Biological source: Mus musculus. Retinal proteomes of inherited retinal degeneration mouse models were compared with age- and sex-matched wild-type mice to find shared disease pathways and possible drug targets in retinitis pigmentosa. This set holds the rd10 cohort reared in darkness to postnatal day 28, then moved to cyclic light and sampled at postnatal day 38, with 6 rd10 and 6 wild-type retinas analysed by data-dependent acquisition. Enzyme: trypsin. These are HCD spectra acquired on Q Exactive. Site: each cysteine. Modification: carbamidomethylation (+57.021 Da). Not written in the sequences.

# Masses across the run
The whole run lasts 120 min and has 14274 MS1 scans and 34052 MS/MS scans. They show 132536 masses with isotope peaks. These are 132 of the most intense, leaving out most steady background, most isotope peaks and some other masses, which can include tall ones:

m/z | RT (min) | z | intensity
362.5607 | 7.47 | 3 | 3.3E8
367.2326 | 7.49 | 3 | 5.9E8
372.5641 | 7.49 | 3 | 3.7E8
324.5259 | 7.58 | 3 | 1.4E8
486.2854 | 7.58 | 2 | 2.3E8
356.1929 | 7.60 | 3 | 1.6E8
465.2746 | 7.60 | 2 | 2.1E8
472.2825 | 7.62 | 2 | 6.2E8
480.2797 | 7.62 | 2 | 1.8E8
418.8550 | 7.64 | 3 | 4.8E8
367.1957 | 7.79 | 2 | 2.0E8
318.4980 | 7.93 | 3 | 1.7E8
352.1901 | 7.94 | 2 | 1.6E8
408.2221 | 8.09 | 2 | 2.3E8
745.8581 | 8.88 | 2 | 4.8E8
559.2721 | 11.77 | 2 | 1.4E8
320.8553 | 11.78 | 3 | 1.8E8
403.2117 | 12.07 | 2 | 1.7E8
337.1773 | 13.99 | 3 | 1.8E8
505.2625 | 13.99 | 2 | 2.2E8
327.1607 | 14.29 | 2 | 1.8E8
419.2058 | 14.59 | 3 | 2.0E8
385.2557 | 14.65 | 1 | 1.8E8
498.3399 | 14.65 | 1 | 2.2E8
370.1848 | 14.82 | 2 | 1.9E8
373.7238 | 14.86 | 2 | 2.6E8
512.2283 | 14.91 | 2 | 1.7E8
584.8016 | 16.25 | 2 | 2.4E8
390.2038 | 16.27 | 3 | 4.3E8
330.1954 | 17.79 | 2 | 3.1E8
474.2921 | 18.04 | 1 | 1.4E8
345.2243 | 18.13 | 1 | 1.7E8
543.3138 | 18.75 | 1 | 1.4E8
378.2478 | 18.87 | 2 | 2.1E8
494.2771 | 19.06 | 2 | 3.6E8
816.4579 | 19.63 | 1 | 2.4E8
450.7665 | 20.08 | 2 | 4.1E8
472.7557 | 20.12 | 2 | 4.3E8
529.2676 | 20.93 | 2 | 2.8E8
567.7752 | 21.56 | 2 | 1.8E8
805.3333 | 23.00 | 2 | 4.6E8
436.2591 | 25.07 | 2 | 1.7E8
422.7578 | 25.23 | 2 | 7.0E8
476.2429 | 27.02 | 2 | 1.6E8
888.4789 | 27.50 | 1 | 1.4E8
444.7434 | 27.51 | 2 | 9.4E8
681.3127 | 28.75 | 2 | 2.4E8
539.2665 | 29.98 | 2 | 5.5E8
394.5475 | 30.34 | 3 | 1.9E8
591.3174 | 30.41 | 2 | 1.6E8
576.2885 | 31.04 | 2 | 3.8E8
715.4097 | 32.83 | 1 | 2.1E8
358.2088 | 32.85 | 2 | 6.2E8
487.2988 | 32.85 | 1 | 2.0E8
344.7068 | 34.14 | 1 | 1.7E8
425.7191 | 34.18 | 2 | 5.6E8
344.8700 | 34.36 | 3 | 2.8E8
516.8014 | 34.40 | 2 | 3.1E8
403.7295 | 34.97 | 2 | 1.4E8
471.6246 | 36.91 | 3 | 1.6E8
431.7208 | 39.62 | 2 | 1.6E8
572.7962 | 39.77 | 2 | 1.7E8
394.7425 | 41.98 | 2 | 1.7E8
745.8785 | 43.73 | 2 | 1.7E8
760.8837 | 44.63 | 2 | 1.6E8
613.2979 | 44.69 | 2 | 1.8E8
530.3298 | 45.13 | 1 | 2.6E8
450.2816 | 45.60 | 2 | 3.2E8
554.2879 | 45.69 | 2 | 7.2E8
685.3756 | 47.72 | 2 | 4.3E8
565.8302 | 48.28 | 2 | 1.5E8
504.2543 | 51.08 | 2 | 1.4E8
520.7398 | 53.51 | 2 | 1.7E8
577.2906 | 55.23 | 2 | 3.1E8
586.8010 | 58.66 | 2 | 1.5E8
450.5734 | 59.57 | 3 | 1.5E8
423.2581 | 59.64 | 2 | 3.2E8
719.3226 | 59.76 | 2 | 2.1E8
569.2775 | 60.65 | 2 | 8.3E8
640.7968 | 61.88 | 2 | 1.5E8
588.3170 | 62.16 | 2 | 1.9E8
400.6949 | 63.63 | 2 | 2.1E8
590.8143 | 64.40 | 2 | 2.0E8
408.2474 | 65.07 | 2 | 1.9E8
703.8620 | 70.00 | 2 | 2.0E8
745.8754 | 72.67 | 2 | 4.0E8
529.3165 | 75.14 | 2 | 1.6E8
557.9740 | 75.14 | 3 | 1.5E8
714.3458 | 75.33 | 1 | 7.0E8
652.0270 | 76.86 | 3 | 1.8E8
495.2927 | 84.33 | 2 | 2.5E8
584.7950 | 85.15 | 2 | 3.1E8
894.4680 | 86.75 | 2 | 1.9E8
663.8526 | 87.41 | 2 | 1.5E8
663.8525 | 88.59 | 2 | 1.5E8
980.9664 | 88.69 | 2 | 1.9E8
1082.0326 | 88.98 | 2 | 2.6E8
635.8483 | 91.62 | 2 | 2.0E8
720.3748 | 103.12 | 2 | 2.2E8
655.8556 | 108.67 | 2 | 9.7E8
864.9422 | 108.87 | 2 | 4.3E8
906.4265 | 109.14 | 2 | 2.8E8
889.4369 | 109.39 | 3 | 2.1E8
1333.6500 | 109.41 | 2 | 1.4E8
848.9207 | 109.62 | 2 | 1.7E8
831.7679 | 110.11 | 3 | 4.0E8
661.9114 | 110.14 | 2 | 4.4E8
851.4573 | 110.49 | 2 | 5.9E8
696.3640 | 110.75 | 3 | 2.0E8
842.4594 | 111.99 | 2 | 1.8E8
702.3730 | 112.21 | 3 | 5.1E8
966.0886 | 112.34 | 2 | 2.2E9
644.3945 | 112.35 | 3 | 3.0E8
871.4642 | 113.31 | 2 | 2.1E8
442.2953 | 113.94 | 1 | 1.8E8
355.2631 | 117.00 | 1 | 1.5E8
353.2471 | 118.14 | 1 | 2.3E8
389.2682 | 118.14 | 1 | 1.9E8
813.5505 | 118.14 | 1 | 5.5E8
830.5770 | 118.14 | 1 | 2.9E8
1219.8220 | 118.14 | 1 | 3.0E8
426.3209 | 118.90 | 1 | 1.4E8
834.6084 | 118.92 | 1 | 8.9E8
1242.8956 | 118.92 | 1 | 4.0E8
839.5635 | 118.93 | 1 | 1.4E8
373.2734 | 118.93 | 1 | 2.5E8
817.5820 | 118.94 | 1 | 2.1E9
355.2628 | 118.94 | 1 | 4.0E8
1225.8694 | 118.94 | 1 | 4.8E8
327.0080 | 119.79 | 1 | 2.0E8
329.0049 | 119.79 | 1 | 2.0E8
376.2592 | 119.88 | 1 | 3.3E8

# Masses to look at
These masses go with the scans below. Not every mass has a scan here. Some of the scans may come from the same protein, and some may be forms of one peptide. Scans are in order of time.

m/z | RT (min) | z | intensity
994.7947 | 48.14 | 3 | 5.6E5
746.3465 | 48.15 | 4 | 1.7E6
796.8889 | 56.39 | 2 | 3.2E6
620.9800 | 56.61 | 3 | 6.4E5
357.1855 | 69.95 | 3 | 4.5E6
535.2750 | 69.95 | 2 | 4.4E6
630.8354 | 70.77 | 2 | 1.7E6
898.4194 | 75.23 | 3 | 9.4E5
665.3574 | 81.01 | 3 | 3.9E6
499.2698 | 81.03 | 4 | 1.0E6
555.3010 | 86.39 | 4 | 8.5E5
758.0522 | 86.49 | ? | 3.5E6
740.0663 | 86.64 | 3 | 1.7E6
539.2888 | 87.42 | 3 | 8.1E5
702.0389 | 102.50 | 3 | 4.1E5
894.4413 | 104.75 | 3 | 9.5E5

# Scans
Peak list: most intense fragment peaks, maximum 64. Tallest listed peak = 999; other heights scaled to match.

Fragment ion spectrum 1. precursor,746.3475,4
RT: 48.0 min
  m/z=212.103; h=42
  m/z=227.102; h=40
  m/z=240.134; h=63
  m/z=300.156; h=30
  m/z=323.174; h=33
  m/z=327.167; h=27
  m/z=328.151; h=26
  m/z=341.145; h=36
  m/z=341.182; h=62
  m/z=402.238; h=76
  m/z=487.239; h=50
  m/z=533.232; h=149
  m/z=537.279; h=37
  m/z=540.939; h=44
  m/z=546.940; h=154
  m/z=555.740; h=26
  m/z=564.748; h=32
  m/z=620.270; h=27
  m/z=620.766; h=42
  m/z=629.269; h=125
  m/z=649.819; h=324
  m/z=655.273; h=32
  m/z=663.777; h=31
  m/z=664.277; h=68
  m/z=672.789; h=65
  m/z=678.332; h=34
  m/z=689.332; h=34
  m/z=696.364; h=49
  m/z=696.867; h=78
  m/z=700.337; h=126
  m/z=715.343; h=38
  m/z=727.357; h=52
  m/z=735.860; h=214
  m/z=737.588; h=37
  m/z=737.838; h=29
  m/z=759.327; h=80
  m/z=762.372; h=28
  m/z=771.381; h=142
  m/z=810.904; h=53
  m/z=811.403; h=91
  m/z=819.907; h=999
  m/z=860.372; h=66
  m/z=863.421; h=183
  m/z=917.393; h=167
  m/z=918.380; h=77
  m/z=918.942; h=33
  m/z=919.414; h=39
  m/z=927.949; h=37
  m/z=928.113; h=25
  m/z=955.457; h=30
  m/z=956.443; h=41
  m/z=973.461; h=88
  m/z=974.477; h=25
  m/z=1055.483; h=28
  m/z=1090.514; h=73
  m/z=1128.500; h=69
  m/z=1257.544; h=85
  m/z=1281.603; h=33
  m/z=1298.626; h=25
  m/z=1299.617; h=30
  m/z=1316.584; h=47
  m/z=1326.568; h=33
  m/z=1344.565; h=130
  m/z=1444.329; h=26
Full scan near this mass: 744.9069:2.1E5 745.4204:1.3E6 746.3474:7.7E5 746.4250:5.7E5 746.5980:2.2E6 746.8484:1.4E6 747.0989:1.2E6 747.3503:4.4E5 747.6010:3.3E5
Fragment ions: 973.461 y8 | 487.239 y8++ | 1298.626 y11 +PEV | 649.819 y11++ | 700.337 y12++ +T | 735.860 y13++ +A | 771.381 y14++ +A | 819.907 y15++ +P | 546.940 y15+++ | 863.421 y16++ +S | 927.949 y17++ +E | 689.332 y19+++ +PN | 956.443 y27+++ | 533.232 b5 | 759.327 b7 +PE | 860.372 b8 +T | 917.393 b9 +G | 1128.500 b11 +PN | 564.748 b11++ | 1257.544 b12 +E | 629.269 b12++ | 1344.565 b13 +S | 672.789 b13++ | 1326.568 b26++ | 955.457 y8-H2O | 1281.603 y11-NH3 | 727.357 y13-NH3++ | 762.372 y14-H2O++ | 810.904 y15-H2O++ | 811.403 y15-NH3++ | 918.942 y17-H2O++ | 919.414 y17-NH3++ | 555.740 b11-H2O++ | 620.270 b12-H2O++ | 620.766 b12-NH3++ | 663.777 b13-H2O++ | 664.277 b13-NH3++ | 212.103 int PN | 227.102 int PE | 240.134 int PAA | 327.167 int SPAA | 328.151 int PET | 341.145 int PNE | 341.182 int PAAT
Peptide matches:
1. DSSSRPETGPNESPAATPEVPTEEDARR | 99%

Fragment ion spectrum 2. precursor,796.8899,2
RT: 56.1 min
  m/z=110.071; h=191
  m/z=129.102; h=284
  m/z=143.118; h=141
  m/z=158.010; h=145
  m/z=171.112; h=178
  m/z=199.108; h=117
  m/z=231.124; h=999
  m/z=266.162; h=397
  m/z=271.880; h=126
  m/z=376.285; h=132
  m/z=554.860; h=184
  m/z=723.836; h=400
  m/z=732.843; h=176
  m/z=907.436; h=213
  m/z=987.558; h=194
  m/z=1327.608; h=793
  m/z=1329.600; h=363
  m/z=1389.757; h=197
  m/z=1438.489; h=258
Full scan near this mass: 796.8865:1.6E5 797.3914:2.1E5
Fragment ions: nothing assigned
Peptide matches: no confident match

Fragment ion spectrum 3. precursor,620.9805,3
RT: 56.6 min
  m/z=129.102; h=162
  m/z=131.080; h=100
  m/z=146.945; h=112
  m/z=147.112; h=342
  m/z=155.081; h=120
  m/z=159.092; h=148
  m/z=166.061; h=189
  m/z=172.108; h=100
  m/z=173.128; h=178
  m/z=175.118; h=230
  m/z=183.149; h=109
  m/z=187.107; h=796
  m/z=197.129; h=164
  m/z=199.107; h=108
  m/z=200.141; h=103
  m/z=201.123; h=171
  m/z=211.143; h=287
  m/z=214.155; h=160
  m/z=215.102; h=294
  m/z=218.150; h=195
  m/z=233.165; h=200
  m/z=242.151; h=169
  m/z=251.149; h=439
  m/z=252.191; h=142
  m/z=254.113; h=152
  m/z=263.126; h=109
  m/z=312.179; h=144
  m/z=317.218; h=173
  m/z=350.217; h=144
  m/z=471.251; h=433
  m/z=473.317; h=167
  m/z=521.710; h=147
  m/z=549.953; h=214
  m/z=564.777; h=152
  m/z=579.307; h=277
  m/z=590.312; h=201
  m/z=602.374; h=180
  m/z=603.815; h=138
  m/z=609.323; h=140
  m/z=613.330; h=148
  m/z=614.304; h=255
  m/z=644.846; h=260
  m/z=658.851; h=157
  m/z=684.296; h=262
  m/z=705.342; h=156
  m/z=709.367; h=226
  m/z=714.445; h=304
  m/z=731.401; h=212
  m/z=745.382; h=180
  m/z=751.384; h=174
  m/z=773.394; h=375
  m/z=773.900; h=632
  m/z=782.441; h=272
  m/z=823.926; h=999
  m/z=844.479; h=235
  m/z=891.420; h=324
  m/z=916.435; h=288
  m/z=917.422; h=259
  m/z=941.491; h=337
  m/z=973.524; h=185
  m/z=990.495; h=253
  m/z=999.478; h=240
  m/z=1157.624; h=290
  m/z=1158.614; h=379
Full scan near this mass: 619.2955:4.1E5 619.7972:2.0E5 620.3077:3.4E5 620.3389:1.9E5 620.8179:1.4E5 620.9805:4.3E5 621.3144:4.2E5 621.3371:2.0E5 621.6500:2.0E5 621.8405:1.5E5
Fragment ions: 175.118 y1 +R | 312.179 y2 +H | 609.323 y9++ | 644.846 y10++ +A | 709.367 y11++ +E | 773.394 y13++ +GA | 823.926 y14++ +T | 215.102 b2 +DV | 187.107 a2 | 773.900 y13++ isotope
Peptide matches:
1. DVTGAEALLERHQEHR | 90%

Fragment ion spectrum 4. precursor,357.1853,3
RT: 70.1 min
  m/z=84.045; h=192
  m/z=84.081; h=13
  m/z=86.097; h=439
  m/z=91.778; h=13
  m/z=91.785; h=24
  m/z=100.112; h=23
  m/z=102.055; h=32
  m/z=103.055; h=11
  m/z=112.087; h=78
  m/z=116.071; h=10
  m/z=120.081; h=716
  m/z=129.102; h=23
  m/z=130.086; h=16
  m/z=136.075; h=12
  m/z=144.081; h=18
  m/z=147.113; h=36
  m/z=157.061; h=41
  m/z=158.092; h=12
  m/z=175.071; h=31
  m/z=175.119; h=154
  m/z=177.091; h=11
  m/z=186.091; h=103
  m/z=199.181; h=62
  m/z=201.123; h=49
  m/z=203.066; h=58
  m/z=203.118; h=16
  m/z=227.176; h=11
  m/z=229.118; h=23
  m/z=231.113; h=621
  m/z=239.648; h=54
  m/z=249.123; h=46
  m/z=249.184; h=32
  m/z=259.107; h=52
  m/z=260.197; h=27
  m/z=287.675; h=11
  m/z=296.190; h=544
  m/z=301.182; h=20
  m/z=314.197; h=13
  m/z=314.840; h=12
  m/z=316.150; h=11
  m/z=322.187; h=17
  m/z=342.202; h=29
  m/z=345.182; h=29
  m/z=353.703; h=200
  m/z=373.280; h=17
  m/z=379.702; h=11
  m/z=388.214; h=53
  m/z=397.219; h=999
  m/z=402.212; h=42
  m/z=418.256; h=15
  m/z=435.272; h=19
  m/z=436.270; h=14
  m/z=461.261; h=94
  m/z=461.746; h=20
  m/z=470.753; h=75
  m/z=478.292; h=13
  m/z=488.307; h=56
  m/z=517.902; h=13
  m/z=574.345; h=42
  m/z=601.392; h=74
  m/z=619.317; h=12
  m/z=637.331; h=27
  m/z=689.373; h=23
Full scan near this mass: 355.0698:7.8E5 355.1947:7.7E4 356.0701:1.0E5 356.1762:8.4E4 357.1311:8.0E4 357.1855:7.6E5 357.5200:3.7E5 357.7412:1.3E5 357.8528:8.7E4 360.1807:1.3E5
Fragment ions: 175.119 y1 +R | 478.292 y3 +FR | 239.648 y3++ | 296.190 y4++ +I | 353.703 y5++ +D | 397.219 y6++ +S | 470.753 y7++ +F | 158.092 y1-NH3 | 461.261 y3-NH3 | 574.345 y4-NH3 | 287.675 y4-NH3++ | 689.373 y5-NH3 | 388.214 y6-H2O++ | 461.746 y7-H2O++ | 259.107 b2-H2O | 102.055 a1 | 249.123 a2 | 175.071 int SD-CO | 201.123 int DI-CO | 203.066 int SD | 229.118 int DI | 316.150 int SDI | 84.045 imm(E-H2O) | 86.097 imm(L/I) | 112.087 imm(R-NH3) | 120.081 imm(F)
Peptide matches:
1. EFSDIFRR | 99%

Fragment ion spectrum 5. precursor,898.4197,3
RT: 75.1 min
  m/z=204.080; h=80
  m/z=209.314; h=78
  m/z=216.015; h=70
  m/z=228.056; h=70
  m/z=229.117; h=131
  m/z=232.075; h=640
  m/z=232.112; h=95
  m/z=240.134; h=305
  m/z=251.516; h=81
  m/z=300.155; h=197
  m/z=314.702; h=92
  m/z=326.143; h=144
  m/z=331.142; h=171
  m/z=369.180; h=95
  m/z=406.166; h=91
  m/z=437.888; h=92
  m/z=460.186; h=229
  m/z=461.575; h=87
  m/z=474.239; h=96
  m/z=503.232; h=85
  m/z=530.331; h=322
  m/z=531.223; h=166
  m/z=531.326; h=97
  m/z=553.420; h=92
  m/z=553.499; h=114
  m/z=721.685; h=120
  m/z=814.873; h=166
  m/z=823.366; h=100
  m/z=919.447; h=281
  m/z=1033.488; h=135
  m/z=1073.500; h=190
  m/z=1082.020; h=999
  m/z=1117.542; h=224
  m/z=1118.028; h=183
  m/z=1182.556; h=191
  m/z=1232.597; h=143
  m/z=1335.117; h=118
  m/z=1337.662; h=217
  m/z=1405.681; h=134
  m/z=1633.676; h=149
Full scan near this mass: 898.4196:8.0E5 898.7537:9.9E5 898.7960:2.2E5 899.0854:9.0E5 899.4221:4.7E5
Fragment ions: 530.331 y5 | 919.447 y18++ | 1033.488 y21++ +GGN | 1082.020 y22++ +P | 1117.542 y23++ +A | 232.075 b2 +AC | 331.142 b3 +V | 460.186 b4 +E | 531.223 b5 +A | 1073.500 y22-NH3++ | 204.080 a2 | 503.232 a5 | 229.117 int VE | 300.155 int VEA | 474.239 int ICSL
Peptide matches:
1. ACVEAPGGNPICSLHDQGAGGN(deam)GNVLK | 85%

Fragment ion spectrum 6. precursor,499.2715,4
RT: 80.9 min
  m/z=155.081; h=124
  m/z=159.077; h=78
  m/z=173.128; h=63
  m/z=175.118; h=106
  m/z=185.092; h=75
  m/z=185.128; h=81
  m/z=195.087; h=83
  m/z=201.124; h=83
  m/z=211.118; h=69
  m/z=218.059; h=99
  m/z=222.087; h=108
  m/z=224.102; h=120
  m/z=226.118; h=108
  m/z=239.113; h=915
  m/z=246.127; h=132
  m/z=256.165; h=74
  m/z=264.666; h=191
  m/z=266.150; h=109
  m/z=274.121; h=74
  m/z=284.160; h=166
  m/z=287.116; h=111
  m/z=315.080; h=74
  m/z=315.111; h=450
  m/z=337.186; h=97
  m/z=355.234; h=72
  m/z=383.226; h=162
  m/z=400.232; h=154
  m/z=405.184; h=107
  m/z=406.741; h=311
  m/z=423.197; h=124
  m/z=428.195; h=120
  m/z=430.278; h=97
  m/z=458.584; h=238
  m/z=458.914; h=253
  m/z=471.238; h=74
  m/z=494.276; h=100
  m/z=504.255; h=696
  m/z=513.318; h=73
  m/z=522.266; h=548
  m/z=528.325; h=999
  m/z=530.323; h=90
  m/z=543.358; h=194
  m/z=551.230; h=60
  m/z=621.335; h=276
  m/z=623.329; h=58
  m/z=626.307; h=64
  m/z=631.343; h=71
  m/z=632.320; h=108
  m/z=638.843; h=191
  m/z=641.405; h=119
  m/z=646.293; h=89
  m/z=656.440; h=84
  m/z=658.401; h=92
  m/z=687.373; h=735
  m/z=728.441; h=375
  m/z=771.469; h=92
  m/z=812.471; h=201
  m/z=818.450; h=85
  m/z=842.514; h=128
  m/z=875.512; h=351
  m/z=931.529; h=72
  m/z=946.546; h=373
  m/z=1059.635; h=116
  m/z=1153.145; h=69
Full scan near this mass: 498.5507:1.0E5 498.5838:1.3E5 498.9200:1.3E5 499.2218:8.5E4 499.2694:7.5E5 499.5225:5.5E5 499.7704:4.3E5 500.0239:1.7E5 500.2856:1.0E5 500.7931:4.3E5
Fragment ions: 528.325 y4 | 264.666 y4++ | 641.405 y5 +L | 728.441 y6 +S | 875.512 y7 +F | 946.546 y8 +A | 1059.635 y9 +I | 530.323 y9++ | 638.843 y11++ +GC | 687.373 y12++ +P | 458.584 y12+++ | 239.113 b2 +TH | 423.197 b4 +PS | 522.266 b5 +V | 621.335 b6 +V | 405.184 b4-H2O | 504.255 b5-H2O | 211.118 a2 | 494.276 a5 | 155.081 int PG | 173.128 int SL-CO | 185.092 int PS | 185.128 int IA | 201.124 int SL | 218.059 int GC | 226.118 int PQ | 246.127 int CI-CO | 266.150 int PSV-H2O | 274.121 int CI | 284.160 int PSV | 315.111 int PGC | 383.226 int PSVV | 428.195 int PGCI | 458.914 y12+++ isotope
Peptide matches:
1. THPSVVPGCIAFSLPQRK | 99%

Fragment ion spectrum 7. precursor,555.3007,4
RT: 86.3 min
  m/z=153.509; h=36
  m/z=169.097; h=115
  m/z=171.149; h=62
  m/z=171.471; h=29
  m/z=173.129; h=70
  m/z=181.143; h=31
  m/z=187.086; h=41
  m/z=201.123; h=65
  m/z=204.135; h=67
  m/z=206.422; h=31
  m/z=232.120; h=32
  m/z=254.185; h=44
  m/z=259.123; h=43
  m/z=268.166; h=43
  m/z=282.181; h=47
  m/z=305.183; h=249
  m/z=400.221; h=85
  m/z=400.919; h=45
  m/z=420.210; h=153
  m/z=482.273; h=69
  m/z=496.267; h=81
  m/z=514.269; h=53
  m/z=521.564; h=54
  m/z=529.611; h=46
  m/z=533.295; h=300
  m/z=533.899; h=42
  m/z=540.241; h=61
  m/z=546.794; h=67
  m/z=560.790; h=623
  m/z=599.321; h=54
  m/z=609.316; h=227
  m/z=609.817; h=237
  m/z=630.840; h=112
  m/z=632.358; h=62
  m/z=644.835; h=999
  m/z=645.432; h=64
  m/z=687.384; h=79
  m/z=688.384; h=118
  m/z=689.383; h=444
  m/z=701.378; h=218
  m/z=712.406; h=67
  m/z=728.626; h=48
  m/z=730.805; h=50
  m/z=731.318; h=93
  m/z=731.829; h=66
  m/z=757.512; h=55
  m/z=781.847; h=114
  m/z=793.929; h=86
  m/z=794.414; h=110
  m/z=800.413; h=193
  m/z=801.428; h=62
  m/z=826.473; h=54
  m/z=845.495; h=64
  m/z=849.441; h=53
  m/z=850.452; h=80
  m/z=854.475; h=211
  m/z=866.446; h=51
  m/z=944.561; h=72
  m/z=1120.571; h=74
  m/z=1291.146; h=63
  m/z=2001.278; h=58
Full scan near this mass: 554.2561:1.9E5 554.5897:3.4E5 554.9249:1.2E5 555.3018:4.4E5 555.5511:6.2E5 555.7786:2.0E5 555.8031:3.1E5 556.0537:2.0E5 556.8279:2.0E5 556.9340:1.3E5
Fragment ions: 204.135 y2 +GK | 305.183 y3 +T | 420.210 y4 +D | 533.295 y5 +L | 632.358 y6 +V | 689.383 y7 +G | 599.321 b5 | 712.406 b6 +L | 854.475 b8 +AA | 496.267 b9++ +H | 1120.571 b10 +E | 560.790 b10++ | 609.316 b11++ +P | 644.835 b12++ +A | 701.378 b13++ +I | 793.929 b15++ +QG | 529.611 b15+++ | 800.413 y8-NH3 | 400.221 y8-H2O++ | 801.428 y16-H2O++ | 866.446 y17-NH3++ | 826.473 a8 | 169.097 int PA | 282.181 int PAI | 609.817 b11++ isotope
Peptide matches:
1. RLEAELAAHEPAIQGVLDTGK | 99%

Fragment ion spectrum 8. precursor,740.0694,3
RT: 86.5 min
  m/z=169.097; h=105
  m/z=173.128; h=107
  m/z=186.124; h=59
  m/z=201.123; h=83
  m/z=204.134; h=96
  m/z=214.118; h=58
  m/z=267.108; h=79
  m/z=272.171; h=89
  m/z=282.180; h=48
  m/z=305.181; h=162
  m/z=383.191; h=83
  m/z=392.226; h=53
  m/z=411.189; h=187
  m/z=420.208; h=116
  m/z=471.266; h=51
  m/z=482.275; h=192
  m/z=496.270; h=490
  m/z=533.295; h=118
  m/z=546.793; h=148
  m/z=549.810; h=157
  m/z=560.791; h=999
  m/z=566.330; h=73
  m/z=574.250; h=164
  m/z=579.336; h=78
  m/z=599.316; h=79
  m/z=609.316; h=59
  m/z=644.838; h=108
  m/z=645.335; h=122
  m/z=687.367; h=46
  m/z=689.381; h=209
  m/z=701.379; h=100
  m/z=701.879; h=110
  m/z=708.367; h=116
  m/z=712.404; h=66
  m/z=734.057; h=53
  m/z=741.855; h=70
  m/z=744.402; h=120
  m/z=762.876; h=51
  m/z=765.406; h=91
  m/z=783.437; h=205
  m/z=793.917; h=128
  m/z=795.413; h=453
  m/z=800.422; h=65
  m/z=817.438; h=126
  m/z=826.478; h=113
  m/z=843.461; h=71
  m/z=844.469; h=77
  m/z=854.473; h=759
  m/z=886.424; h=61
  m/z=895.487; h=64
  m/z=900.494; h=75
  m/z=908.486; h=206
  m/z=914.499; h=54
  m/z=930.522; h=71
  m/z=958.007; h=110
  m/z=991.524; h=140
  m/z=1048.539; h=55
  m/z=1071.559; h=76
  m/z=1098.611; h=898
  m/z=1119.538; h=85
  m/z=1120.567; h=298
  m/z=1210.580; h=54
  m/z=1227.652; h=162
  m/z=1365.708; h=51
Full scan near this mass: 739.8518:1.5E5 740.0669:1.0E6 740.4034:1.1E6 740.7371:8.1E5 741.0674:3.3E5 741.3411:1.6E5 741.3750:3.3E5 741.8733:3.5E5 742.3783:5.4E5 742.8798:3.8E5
The same neutral mass as scan 7, at another charge and at about the same time. The peaks in common include that scan's b12++, b13++, b15++, y2, y3, y4, y5 and y7.
Fragment ions: 204.134 y2 +GK | 305.181 y3 +T | 420.208 y4 +D | 533.295 y5 +L | 689.381 y7 +GV | 817.438 y8 +Q | 930.522 y9 +I | 1098.611 y11 +PA | 549.810 y11++ | 1227.652 y12 +E | 599.316 b5 | 712.404 b6 +L | 783.437 b7 +A | 392.226 b7++ | 854.473 b8 +A | 991.524 b9 +H | 496.270 b9++ | 1120.567 b10 +E | 560.791 b10++ | 609.316 b11++ +P | 644.838 b12++ +A | 701.379 b13++ +I | 765.406 b14++ +Q | 793.917 b15++ +G | 843.461 b16++ +V | 186.124 y2-H2O | 800.422 y8-NH3 | 826.478 a8 | 734.057 parent-H2O+++ | 169.097 int PA | 267.108 int HE | 282.180 int PAI | 566.330 int PAIQGV | 645.335 b12++ isotope | 701.879 b13++ isotope
Peptide matches:
1. RLEAELAAHEPAIQGVLDTGK | 99%

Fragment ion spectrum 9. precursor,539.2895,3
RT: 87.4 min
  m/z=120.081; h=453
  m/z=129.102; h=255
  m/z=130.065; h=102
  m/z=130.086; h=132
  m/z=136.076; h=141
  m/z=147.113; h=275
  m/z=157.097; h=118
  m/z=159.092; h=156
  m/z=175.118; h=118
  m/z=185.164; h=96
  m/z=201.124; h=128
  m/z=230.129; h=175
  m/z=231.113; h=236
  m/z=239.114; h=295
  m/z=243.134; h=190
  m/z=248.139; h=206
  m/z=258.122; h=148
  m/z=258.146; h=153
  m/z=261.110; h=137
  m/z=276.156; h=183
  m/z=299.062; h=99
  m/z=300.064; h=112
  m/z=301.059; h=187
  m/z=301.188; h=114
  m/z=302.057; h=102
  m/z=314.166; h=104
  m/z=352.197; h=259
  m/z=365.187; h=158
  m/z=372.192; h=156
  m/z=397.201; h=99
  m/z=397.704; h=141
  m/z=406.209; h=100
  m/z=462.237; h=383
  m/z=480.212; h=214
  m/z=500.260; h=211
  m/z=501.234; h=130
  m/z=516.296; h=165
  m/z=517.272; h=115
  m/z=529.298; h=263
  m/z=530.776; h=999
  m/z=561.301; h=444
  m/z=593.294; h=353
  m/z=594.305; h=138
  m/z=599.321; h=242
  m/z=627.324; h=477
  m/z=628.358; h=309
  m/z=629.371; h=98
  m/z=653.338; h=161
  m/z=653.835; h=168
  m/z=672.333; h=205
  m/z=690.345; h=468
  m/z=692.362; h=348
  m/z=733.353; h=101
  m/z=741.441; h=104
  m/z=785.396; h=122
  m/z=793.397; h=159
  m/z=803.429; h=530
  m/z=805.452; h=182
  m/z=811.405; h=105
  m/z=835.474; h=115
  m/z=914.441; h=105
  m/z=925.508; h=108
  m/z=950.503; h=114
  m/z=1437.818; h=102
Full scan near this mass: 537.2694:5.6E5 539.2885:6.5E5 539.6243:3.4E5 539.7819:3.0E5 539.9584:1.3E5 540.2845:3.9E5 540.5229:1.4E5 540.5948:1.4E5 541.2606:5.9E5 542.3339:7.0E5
Fragment ions: 147.113 y1 +K | 365.187 y3 +M(ox)A | 480.212 y4 +D | 593.294 y5 +L | 692.362 y6 +V | 805.452 y7 +L | 239.114 b2 +TH | 352.197 b3 +L | 627.324 b5 +FQ | 314.166 b5++ | 811.405 b7 +PS | 406.209 b7++ | 129.102 y1-H2O | 130.086 y1-NH3 | 201.124 y2-NH3 | 301.188 y3-CH4SO | 529.298 y5-CH4SO | 793.397 b7-H2O | 397.201 b7-H2O++ | 120.081 imm(F)
Peptide matches:
1. THLFQPSLVLDM(ox)AK | 99%

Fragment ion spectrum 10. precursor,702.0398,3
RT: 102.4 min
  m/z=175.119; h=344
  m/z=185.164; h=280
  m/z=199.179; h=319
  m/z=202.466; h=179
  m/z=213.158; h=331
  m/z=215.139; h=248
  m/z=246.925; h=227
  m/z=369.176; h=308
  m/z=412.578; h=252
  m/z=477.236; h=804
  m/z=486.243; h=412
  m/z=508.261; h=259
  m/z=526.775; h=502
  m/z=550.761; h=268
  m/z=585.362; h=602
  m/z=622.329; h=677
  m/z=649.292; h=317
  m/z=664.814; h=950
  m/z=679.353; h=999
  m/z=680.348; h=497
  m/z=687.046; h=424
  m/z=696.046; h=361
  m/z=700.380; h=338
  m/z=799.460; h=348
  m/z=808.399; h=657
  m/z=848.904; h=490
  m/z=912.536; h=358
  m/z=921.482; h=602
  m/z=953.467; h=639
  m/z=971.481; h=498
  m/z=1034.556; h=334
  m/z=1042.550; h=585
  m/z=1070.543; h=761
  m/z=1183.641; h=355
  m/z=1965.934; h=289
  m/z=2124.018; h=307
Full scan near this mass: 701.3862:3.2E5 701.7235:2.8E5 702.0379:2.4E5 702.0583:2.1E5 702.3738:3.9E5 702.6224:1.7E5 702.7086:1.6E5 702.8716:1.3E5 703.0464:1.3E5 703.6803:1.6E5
Fragment ions: 622.329 y6 | 679.353 y7 +G | 808.399 y8 +E | 921.482 y9 +L | 1034.556 y10 +L | 971.481 b9 | 486.243 b9++ | 1070.543 b10 +V | 1183.641 b11 +L | 508.261 y5-NH3 | 953.467 b9-H2O | 477.236 b9-H2O++ | 526.775 b10-H2O++ | 1042.550 a10 | 696.046 parent-H2O+++ | 185.164 int LV-CO | 213.158 int LV
Peptide matches:
1. N(deam)SDRTPLVSVLLEGPPHSGK | 85%

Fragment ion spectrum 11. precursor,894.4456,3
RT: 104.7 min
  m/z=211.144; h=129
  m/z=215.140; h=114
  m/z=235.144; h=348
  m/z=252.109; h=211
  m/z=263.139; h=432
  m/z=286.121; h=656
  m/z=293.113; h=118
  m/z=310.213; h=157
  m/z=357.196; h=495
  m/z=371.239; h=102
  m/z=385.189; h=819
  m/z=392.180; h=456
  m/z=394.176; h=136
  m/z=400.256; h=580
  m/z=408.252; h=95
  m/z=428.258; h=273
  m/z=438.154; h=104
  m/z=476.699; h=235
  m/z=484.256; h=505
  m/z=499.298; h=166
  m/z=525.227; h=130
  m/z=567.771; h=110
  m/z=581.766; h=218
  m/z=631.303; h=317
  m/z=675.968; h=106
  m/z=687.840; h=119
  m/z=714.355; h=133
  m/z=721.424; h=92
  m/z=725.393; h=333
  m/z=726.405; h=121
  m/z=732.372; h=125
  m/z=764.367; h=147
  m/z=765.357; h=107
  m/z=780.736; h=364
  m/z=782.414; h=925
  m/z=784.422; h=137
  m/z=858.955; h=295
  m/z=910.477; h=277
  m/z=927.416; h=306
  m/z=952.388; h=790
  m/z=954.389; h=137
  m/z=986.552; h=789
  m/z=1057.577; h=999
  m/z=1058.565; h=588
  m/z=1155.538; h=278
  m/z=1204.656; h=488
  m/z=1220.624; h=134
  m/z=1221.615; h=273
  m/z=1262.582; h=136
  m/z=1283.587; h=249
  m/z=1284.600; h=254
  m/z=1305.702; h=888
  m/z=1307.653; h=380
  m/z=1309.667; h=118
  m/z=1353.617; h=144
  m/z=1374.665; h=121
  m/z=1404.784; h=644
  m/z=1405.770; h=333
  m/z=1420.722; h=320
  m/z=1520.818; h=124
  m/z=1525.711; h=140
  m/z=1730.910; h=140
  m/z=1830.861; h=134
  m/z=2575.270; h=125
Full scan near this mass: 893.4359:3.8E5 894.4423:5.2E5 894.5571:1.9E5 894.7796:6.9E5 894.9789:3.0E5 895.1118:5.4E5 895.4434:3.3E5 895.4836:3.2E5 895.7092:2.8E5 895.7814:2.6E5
Fragment ions: 371.239 y3 +PVR | 428.258 y4 +G | 499.298 y5 +A | 725.393 y7 +PE | 782.414 y8 +G | 910.477 y9 +Q | 1220.624 y11 +YF | 1307.653 y12 +S | 1420.722 y13 +L | 252.109 b2 +HN | 952.388 b10 | 476.699 b10++ | 525.227 b11++ +P | 581.766 b12++ +L | 631.303 b13++ +V | 1374.665 b14 +L | 687.840 b14++ | 394.176 b9-H2O++ | 310.213 int PLV
Peptide matches:
1. HNPGGPSSAM(ox)PLVLSYFQGPEAGPVR | 99%

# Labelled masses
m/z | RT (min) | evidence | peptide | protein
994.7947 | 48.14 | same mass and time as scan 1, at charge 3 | DSSSRPETGPNESPAATPEVPTEEDARR | Rbp3
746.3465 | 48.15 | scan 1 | DSSSRPETGPNESPAATPEVPTEEDARR | Rbp3
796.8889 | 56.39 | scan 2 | no label | -
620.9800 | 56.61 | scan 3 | DVTGAEALLERHQEHR | Sptan1
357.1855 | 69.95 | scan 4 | EFSDIFRR | Nsf
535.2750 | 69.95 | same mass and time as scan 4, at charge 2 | EFSDIFRR | Nsf
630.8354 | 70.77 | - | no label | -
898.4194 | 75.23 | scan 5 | ACVEAPGGNPICSLHDQGAGGN(deam)GNVLK | Pfas
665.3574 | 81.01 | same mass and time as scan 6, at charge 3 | THPSVVPGCIAFSLPQRK | Nsf
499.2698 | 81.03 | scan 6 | THPSVVPGCIAFSLPQRK | Nsf
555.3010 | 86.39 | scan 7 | RLEAELAAHEPAIQGVLDTGK | Sptan1
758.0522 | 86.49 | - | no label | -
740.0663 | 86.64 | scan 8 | RLEAELAAHEPAIQGVLDTGK | Sptan1
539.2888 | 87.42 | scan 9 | THLFQPSLVLDM(ox)AK | Rbp3
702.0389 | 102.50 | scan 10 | N(deam)SDRTPLVSVLLEGPPHSGK | Nsf
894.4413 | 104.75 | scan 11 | HNPGGPSSAM(ox)PLVLSYFQGPEAGPVR | Rbp3

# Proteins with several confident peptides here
- Scans 1, 9 and 11: 3 peptides of Retinol-binding protein 3 (Rbp3, P49194). These scans cover residues 20-33, 394-421 and 478-503 of its 1234 residues.
- Scans 3, 7 and 8: 2 peptides of Spectrin alpha chain, non-erythrocytic 1 (Sptan1, P16546). These scans cover residues 1370-1385 and 1808-1828 of its 2472 residues.
- Scans 4, 6 and 10: 3 peptides of Vesicle-fusing ATPase (Nsf, P46460). These scans cover residues 51-68, 226-233 and 530-549 of its 744 residues.